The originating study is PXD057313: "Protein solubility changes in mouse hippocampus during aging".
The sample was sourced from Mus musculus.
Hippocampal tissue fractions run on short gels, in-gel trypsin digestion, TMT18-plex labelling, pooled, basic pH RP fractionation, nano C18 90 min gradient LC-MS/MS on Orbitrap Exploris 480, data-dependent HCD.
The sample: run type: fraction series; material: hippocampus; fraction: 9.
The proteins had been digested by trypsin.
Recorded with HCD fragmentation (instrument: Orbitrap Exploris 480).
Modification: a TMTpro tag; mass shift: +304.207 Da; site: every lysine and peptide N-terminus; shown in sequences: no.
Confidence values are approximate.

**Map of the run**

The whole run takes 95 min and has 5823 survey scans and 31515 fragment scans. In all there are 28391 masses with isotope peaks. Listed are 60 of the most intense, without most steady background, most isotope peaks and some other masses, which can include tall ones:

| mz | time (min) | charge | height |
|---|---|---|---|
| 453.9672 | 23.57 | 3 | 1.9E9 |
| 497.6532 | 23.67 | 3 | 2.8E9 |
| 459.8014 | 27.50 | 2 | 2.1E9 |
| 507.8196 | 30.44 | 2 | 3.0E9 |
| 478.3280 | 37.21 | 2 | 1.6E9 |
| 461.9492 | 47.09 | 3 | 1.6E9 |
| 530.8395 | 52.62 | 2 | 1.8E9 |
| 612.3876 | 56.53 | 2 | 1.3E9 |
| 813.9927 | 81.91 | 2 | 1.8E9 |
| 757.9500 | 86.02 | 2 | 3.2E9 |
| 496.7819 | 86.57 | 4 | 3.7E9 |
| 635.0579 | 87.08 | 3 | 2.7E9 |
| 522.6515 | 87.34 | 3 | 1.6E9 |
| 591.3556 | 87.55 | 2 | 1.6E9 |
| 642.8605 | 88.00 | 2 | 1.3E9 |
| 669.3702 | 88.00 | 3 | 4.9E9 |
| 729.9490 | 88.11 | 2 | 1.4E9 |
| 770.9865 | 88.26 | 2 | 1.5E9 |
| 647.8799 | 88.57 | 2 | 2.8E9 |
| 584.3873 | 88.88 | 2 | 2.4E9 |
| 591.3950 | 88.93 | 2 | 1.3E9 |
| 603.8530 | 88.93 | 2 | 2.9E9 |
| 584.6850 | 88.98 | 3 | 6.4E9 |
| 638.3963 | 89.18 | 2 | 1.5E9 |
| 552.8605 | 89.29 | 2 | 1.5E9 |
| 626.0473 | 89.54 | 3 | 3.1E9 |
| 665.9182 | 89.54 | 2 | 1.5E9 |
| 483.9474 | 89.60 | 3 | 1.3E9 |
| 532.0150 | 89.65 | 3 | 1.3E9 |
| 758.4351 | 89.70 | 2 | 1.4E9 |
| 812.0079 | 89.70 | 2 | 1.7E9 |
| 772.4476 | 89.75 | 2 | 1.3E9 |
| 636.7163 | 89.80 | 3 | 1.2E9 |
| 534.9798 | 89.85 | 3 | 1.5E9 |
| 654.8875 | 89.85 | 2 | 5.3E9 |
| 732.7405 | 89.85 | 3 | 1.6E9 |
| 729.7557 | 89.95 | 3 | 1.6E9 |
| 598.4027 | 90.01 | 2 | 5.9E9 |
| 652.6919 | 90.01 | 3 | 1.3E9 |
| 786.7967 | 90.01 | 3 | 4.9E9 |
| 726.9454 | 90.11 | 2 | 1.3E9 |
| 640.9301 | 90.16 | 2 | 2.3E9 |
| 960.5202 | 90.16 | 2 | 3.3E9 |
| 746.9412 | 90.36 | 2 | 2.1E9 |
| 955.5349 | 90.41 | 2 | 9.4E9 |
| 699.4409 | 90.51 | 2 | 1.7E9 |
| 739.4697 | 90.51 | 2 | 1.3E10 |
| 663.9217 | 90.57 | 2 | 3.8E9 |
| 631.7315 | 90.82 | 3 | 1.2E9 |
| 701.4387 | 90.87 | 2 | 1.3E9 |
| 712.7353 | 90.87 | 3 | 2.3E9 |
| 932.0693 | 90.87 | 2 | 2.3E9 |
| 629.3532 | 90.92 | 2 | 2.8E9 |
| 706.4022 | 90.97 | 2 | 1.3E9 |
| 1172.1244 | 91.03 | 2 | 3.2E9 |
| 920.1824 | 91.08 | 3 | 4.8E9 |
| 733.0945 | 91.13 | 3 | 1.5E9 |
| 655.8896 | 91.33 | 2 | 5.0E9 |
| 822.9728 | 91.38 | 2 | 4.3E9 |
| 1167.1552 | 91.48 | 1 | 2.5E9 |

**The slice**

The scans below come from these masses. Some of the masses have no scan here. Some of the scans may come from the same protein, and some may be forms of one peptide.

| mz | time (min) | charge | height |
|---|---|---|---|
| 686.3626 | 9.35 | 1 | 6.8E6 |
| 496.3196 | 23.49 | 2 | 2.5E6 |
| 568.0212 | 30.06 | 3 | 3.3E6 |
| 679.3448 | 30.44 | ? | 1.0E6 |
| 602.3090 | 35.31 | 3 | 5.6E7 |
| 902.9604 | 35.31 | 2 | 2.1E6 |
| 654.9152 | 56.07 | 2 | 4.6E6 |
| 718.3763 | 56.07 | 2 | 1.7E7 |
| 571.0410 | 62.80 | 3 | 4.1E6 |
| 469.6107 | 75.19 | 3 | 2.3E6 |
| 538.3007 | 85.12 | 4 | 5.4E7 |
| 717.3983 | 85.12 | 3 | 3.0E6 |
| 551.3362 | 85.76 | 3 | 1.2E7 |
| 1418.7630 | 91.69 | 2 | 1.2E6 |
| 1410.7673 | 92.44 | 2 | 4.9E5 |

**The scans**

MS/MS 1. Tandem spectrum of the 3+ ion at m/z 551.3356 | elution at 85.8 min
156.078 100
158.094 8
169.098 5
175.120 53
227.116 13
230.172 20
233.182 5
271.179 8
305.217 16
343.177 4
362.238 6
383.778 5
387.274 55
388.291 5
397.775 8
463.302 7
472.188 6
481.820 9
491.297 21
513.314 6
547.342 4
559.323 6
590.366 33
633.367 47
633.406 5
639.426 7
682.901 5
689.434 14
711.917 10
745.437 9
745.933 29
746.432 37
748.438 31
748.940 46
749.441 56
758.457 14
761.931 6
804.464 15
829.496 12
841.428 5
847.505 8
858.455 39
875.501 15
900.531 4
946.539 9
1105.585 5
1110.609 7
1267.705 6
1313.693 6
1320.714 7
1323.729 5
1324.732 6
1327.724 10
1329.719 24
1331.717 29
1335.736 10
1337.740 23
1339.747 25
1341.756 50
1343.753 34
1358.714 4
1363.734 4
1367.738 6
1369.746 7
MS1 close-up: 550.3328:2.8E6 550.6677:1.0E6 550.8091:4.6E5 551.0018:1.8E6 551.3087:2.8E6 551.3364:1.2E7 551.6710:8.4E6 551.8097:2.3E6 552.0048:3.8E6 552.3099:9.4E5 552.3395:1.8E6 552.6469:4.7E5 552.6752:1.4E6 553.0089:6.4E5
Putative peptide: GKPAMGDVLR - 99%
Protein: FMR1-interacting protein NUFIP2 (Nufip2, Q5F2E7)
Fragment annotation: 387.27 y3, 175.12 y1, 633.37 b7++, 858.46 y8, 305.22 intact tag, 481.82 b4++, 397.78 b2++, 158.09 y1-NH3, 271.18 y2-NH3, 362.24 b1, 559.32 y5, 472.19 internal PAMGD, 682.90 b8++, 841.43 y8-NH3, 547.34 b5++

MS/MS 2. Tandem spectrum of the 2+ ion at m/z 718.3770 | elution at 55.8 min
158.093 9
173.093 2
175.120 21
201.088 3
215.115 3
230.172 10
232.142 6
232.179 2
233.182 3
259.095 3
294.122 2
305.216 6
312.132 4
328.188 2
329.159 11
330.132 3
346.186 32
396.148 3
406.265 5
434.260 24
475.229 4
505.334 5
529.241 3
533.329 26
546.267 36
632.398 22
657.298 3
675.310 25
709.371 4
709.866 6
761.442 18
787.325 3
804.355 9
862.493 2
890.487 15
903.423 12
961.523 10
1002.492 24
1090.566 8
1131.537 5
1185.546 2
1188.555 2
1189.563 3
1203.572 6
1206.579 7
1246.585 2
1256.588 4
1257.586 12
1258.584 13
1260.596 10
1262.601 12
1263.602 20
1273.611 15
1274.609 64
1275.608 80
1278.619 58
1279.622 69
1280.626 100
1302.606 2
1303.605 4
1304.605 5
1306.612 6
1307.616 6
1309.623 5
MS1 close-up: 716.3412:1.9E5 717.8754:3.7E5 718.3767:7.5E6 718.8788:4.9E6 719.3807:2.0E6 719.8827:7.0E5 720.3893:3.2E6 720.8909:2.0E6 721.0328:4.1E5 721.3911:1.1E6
Putative peptide: EVVEEAENGR - 99%
Protein: Prothymosin alpha (Ptma, P26350)
Fragment annotation: 546.27 y5, 346.19 y3, 533.33 b2, 675.31 y6, 434.26 b1, 1002.49 y9, 632.40 b3, 175.12 y1, 761.44 b4, 890.49 b5, 903.42 y8, 329.16 y3-NH3, 961.52 b6, 158.09 y1-NH3, 804.36 y7, 1090.57 b7, 232.14 y2, 305.22 intact tag, 709.87 prec-NH3++, 406.27 a1, 505.33 a2, 709.37 prec-H2O++, 475.23 y4, 215.12 y2-NH3, 330.13 internal EEA, 787.33 y7-NH3, 657.30 y6-H2O, 529.24 y5-NH3, 328.19 internal VVE, 862.49 a5

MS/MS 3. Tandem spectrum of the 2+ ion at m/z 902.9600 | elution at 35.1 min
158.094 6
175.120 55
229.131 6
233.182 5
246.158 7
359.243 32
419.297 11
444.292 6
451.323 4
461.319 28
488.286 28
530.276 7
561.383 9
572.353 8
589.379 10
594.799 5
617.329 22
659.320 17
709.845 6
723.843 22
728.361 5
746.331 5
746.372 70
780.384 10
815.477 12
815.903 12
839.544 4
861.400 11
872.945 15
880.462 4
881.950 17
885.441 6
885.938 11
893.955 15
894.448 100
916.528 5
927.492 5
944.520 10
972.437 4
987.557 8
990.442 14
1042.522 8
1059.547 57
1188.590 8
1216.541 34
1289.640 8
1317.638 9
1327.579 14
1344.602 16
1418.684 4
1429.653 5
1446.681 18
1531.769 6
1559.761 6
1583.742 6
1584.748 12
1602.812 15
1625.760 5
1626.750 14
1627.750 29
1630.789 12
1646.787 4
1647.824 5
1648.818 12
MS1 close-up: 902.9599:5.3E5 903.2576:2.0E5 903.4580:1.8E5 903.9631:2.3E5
Putative peptide: RQPEEDEEELAR - 99%
Protein: AP-3 complex subunit delta-1 (Ap3d1, O54774)
Fragment annotation: 894.45 prec-NH3++, 746.37 y6, 1059.55 b6, 175.12 y1, 1216.54 y10, 359.24 y3, 488.29 y4, 461.32 b1, 617.33 y5, 723.84 b9++, 1446.68 b9, 659.32 b8++, 1344.60 y11, 893.96 prec-H2O++, 1602.81 a11, 1327.58 y11-NH3, 990.44 y8, 1630.79 b11, 815.90 b11++, 815.48 b4, 861.40 y7, 780.38 b10++, 944.52 b5, 589.38 b2, 1317.64 b8, 561.38 a2, 1289.64 a8, 1188.59 b7, 572.35 b2-NH3, 1042.52 b6-NH3, 530.28 b6++, 246.16 y2, 229.13 y2-NH3, 1559.76 b10, 158.09 y1-NH3, 1531.77 a10, 927.49 b5-NH3, 916.53 a5, 594.80 b7++, 728.36 y6-H2O, 1429.65 b9-NH3, 1418.68 a9, 972.44 y8-H2O

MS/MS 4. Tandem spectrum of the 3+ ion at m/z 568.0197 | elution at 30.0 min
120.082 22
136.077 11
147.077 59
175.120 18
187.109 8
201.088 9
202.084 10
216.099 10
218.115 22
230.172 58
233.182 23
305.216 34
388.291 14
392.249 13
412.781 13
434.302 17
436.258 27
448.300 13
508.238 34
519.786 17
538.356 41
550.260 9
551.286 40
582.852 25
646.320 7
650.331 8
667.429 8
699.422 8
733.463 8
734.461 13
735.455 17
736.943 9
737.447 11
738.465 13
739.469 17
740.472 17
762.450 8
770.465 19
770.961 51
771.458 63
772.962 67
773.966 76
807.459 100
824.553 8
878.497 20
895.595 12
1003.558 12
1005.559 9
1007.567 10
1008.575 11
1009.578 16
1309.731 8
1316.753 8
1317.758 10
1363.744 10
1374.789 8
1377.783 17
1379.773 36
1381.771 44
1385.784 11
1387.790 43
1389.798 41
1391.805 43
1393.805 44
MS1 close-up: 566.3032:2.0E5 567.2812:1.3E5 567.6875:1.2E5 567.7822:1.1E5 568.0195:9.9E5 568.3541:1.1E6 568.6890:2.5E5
Putative peptide: SKAPGDKS - 90%
Protein: MICAL-like protein 1 (Micall1, Q8BGT6)
Fragment annotation: 807.46 y5, 538.36 y2, 305.22 intact tag, 582.85 b6++, 878.50 y6, 392.25 b1, 412.78 b2++, 448.30 b3++, 895.60 b3, 824.55 b2

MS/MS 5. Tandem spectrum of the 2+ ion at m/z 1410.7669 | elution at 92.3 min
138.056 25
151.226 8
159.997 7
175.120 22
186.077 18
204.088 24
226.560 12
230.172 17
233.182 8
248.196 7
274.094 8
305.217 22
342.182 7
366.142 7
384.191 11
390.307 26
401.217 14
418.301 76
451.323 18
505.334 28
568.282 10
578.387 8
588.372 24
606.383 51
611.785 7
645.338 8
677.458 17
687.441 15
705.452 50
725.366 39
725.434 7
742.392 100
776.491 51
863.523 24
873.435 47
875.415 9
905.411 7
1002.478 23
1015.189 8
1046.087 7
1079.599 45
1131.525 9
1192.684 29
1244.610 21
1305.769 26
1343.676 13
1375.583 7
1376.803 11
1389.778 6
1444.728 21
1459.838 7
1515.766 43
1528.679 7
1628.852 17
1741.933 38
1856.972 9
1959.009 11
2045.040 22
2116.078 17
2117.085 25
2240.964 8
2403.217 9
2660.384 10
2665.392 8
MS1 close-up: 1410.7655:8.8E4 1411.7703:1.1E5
Putative peptide: LSTVASTDILATVLEEMPPFPER - 99%
Protein: AP-2 complex subunit alpha-2 (Ap2a2, P17427)
Fragment annotation: 742.39 y6, 418.30 b1, 776.49 b5, 606.38 b3, 705.45 b4, 873.44 y7, 1079.60 b8, 1515.77 y13, 725.37 y6-NH3, 1741.93 y15, 1192.68 b9, 505.33 b2, 1305.77 b10, 390.31 a1, 2117.09 y19 13C, 863.52 b6, 588.37 b3-H2O, 1002.48 y8, 305.22 intact tag, 2045.04 y18, 175.12 y1, 1444.73 y12, 1244.61 y10, 1628.85 y14, 2116.08 y19, 677.46 a4, 687.44 b4-H2O, 401.22 y3, 1343.68 y11, 1376.80 b11, 384.19 y3-NH3, 568.28 internal PPFPE, 1131.53 y9, 2403.22 y22, 1856.97 y16, 645.34 y5, 578.39 a3, 342.18 internal PPF, 1459.84 b12-H2O

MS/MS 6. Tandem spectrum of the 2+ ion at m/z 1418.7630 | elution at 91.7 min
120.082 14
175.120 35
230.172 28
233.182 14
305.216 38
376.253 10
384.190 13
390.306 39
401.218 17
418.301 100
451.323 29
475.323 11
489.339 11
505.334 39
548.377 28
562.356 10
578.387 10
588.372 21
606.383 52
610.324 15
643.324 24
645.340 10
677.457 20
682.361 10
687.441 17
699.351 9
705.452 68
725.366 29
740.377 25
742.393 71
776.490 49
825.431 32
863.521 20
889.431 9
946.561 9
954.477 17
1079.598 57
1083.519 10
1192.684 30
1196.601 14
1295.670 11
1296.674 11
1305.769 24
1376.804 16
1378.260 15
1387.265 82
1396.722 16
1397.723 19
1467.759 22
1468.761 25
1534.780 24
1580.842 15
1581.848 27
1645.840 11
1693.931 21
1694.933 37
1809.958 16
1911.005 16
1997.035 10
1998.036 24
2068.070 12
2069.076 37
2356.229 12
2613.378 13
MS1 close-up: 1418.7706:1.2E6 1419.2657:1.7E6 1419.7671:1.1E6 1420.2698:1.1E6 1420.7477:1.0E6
Against scan 5, this peptide measures about 15.99 Da heavier. Shared peaks include that scan's b8, b9, b10, b11, y1, y3, y5 and y6. Shifted by that mass: scan 5's y7 to 889.43.
Putative peptide: LSTVASTDILATVLEEM[+15.9949]PPFPER - 99%
Protein: AP-2 complex subunit alpha-2 (Ap2a2, P17427)
Fragment annotation: 418.30 b1, 742.39 y6, 705.45 b4, 1079.60 b8, 606.38 b3, 776.49 b5, 505.33 b2, 390.31 a1, 305.22 intact tag, 1694.93 y15-CH4SO 13C, 175.12 y1, 825.43 y7-CH4SO, 1192.68 b9, 725.37 y6-NH3, 1581.85 y14-CH4SO 13C, 1468.76 y13-CH4SO 13C, 1305.77 b10, 1467.76 y13-CH4SO, 1693.93 y15-CH4SO, 588.37 b3-H2O, 677.46 a4, 863.52 b6, 1397.72 y12-CH4SO 13C, 954.48 y8-CH4SO, 687.44 b4-H2O, 401.22 y3, 1396.72 y12-CH4SO, 1376.80 b11, 1580.84 y14-CH4SO, 120.08 imm F, 1196.60 y10-CH4SO, 384.19 y3-NH3, 2068.07 y19-CH4SO, 1296.67 y11-CH4SO 13C, 1295.67 y11-CH4SO, 1083.52 y9-CH4SO, 645.34 y5, 578.39 a3, 1997.04 y18-CH4SO, 889.43 y7, 946.56 b7-H2O

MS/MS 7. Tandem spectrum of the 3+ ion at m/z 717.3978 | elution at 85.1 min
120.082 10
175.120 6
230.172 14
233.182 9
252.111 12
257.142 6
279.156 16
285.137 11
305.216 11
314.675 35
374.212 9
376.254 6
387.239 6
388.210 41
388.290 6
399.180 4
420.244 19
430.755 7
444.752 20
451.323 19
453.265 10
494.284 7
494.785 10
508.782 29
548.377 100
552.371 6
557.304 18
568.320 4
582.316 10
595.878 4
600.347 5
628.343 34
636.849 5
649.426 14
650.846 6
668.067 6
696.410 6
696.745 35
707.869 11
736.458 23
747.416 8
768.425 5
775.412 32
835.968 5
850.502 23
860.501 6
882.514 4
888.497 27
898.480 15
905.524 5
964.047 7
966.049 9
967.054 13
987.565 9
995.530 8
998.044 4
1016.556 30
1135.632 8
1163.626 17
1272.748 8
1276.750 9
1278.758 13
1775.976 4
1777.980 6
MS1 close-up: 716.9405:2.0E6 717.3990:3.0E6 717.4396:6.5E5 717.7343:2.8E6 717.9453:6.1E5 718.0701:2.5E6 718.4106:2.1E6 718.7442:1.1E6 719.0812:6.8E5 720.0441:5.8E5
Putative peptide: DHAFLQFHNSTPK - 99%
Protein: Voltage-dependent calcium channel gamma-3 subunit (Cacng3, Q9JJV5)
Fragment annotation: 548.38 y2, 388.21 b4++, 314.68 b3++, 628.34 b3, 775.41 b4, 1016.56 b6, 508.78 b6++, 888.50 b5, 850.50 y5, 736.46 y4, 444.75 b5++, 420.24 b1, 451.32 y1, 557.30 b2, 1163.63 b7, 279.16 b2++, 649.43 y3, 252.11 internal HN, 285.14 internal FH, 707.87 b9++, 305.22 intact tag, 120.08 imm F, 582.32 b7++, 987.57 y6, 1135.63 a7, 747.42 a4, 494.28 y6++, 650.85 b8++, 257.14 internal FH-CO, 860.50 a5, 600.35 a3, 399.18 internal FHN

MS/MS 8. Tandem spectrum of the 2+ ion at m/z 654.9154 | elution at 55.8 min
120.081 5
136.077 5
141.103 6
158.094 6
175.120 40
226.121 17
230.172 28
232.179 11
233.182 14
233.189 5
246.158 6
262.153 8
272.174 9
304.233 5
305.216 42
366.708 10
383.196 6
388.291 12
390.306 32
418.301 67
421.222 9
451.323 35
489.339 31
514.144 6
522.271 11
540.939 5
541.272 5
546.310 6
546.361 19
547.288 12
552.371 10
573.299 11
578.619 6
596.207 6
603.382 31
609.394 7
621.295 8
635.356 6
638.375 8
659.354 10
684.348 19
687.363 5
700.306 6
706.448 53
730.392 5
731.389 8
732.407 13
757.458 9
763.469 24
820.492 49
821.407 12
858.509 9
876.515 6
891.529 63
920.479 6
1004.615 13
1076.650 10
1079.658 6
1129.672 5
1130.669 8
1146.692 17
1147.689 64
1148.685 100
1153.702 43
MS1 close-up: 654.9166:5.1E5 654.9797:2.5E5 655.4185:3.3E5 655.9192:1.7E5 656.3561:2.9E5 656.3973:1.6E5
Putative peptide: IAGGPGTK - 99%
Protein: Rho GTPase-activating protein 20 (Arhgap20, Q6IFT4)
Fragment annotation: 418.30 b1, 891.53 y7, 706.45 y4, 820.49 y6, 305.22 intact tag, 451.32 y1, 390.31 a1, 603.38 b4, 489.34 b2, 763.47 y5, 546.36 b3, 552.37 y2, 757.46 b6, 858.51 b7, 609.39 y3

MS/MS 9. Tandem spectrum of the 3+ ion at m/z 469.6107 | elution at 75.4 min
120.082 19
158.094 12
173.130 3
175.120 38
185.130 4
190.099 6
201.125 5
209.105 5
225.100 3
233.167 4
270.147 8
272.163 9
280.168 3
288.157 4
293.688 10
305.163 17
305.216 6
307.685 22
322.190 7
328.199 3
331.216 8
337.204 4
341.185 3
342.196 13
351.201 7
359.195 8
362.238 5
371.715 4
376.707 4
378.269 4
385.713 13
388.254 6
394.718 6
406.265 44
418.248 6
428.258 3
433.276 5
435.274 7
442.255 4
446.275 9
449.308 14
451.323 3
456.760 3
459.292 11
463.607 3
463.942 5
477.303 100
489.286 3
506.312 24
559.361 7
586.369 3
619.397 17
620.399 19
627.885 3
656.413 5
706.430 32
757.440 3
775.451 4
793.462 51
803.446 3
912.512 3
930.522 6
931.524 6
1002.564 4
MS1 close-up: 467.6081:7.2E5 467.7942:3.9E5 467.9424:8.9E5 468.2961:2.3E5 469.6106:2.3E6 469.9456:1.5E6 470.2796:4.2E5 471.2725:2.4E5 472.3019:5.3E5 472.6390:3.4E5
Putative peptide: TAHSSLALFR - 99%
Protein: SPRY domain-containing protein 4 (Spryd4, Q91WK1)
Fragment annotation: 477.30 b2, 793.46 y7, 406.27 b1, 175.12 y1, 706.43 y6, 506.31 y4, 307.69 b3++, 120.08 imm F, 305.16 y2-NH3, 619.40 y5, 449.31 a2, 342.20 b4-H2O++, 385.71 b5-H2O++, 158.09 y1-NH3, 459.29 b2-H2O, 272.16 internal SLA, 359.20 internal SSLA, 270.15 internal SSL-H2O, 351.20 b4++, 322.19 y2, 435.27 y3, 418.25 y3-NH3, 931.52 y8 13C, 394.72 b5++, 305.22 intact tag, 930.52 y8, 201.13 internal SL, 209.11 internal AH, 463.94 prec-H2O+++ 13C, 775.45 y7-H2O, 442.26 b6-H2O++, 378.27 a1, 288.16 internal SSL, 185.13 internal LA, 225.10 internal HS, 586.37 a3, 173.13 internal SL-CO, 463.61 prec-H2O+++, 912.51 y8-H2O, 456.76 y8-H2O++, 489.29 y4-NH3

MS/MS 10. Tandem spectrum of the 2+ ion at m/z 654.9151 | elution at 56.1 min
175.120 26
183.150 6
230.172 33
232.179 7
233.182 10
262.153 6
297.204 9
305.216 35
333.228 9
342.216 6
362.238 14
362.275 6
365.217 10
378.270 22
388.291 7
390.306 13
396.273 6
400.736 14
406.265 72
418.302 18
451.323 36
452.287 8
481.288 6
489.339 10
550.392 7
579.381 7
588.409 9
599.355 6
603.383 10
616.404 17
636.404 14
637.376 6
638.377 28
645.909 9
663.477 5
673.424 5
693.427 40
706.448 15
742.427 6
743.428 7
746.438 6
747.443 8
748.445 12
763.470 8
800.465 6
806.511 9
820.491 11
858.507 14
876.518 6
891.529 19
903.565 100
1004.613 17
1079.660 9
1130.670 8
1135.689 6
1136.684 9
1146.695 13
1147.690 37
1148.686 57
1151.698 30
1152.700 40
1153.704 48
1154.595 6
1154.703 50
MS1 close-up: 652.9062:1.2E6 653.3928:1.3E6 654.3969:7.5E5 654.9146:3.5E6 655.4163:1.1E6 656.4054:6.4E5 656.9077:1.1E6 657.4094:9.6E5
Putative peptide: TPLGGQK - 85%
Fragment annotation: 903.57 y6, 406.27 b1, 693.43 y4, 451.32 y1, 305.22 intact tag, 378.27 a1, 616.40 b3, 636.40 y3, 858.51 b6, 806.51 y5, 588.41 a3, 645.91 prec-H2O++, 452.29 y6++, 579.38 y2, 673.42 b4
Looks chimeric with: IAGGPGTK [z=2] - 489.34 b2, 603.38 b4, 706.45 y4, 763.47 y5, 820.49 y6, 891.53 y7

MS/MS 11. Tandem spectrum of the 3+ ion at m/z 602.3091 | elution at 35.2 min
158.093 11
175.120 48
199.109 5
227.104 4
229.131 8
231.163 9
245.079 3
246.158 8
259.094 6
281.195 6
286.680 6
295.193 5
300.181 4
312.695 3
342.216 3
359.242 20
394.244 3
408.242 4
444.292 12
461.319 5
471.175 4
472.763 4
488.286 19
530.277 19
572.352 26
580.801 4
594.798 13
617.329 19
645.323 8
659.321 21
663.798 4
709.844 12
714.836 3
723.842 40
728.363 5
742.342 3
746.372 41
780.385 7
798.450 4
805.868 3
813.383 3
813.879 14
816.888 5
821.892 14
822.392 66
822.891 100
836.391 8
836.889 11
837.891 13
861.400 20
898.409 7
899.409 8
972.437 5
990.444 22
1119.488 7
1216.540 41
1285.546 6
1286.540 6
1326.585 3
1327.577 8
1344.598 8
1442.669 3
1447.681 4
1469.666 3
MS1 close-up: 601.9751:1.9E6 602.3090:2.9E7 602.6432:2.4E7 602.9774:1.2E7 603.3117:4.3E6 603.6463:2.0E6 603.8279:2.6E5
The same neutral mass as scan 3, in a different charge state and at about the same time. The peaks in common include that scan's y3, y4, y5, y6, y7, y8, y10 and y11.
Putative peptide: RQPEEDEEELAR - 99%
Protein: AP-3 complex subunit delta-1 (Ap3d1, O54774)
Fragment annotation: 175.12 y1, 746.37 y6, 1216.54 y10, 723.84 b9++, 572.35 b2-NH3, 990.44 y8, 659.32 b8++, 359.24 y3, 861.40 y7, 617.33 y5, 488.29 y4, 530.28 b6++, 594.80 b7++, 158.09 y1-NH3, 231.16 b1++, 1327.58 y11-NH3, 229.13 y2-NH3, 246.16 y2, 1344.60 y11, 780.39 b10++, 1119.49 y9, 286.68 b2-NH3++, 259.09 internal EE, 972.44 y8-H2O, 295.19 b2++, 461.32 b1, 728.36 y6-H2O, 199.11 internal PE-CO, 472.76 b5++, 663.80 y11-H2O++, 408.24 b4++, 227.10 internal PE, 471.18 internal PEED, 798.45 b4-NH3, 1326.59 y11-H2O, 342.22 y3-NH3, 714.84 b9-H2O++, 245.08 internal ED

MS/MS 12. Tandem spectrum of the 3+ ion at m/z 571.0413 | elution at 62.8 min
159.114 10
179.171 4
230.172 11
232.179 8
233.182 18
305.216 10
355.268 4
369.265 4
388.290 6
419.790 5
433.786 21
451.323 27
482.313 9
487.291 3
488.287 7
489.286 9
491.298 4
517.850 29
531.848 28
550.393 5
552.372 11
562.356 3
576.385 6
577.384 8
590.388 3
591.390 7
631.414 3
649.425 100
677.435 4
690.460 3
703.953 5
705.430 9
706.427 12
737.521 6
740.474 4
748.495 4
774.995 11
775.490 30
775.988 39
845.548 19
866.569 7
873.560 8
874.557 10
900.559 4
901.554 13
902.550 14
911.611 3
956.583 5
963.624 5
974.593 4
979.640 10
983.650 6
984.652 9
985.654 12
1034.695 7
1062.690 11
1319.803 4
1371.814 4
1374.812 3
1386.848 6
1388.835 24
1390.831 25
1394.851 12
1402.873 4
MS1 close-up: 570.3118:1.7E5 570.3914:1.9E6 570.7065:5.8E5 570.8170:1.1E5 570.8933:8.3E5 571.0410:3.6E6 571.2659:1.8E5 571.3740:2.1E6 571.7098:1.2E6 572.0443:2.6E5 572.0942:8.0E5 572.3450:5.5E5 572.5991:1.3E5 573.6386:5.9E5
Putative peptide: KEPVPTK - 99%
Protein: Bromodomain-containing protein 4 (Brd4, Q9ESU6)
Fragment annotation: 649.43 y3, 531.85 b4++, 451.32 y1, 433.79 b2++, 845.55 y5, 1062.69 b4, 552.37 y2, 305.22 intact tag, 482.31 b3++, 1034.70 a4, 866.57 b2, 737.52 b1, 956.58 y6-H2O, 963.62 b3, 369.27 b1++, 974.59 y6, 748.50 y4, 631.41 y3-H2O

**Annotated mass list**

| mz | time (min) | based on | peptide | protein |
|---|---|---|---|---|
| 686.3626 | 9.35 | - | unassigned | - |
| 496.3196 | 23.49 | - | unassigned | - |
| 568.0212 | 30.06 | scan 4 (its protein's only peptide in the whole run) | SKAPGDKS | Micall1 (rests on one peptide) |
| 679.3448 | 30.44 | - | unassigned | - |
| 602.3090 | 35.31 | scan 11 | RQPEEDEEELAR | Ap3d1 |
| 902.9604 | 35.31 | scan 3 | RQPEEDEEELAR | Ap3d1 |
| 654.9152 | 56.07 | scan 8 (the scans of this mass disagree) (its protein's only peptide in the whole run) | IAGGPGTK | Arhgap20 (rests on one peptide) |
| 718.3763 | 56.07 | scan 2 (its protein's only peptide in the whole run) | EVVEEAENGR | Ptma (rests on one peptide) |
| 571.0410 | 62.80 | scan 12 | KEPVPTK | Brd4 |
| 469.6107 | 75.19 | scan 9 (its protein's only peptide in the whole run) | TAHSSLALFR | Spryd4 (rests on one peptide) |
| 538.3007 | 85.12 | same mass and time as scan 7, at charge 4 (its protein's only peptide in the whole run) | DHAFLQFHNSTPK | Cacng3 (rests on one peptide) |
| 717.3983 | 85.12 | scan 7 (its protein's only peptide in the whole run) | DHAFLQFHNSTPK | Cacng3 (rests on one peptide) |
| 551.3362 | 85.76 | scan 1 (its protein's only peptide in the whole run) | GKPAMGDVLR | Nufip2 (rests on one peptide) |
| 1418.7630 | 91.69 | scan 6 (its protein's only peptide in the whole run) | LSTVASTDILATVLEEM[+15.9949]PPFPER | Ap2a2 (rests on one peptide) |
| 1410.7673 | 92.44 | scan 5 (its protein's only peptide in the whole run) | LSTVASTDILATVLEEMPPFPER | Ap2a2 (rests on one peptide) |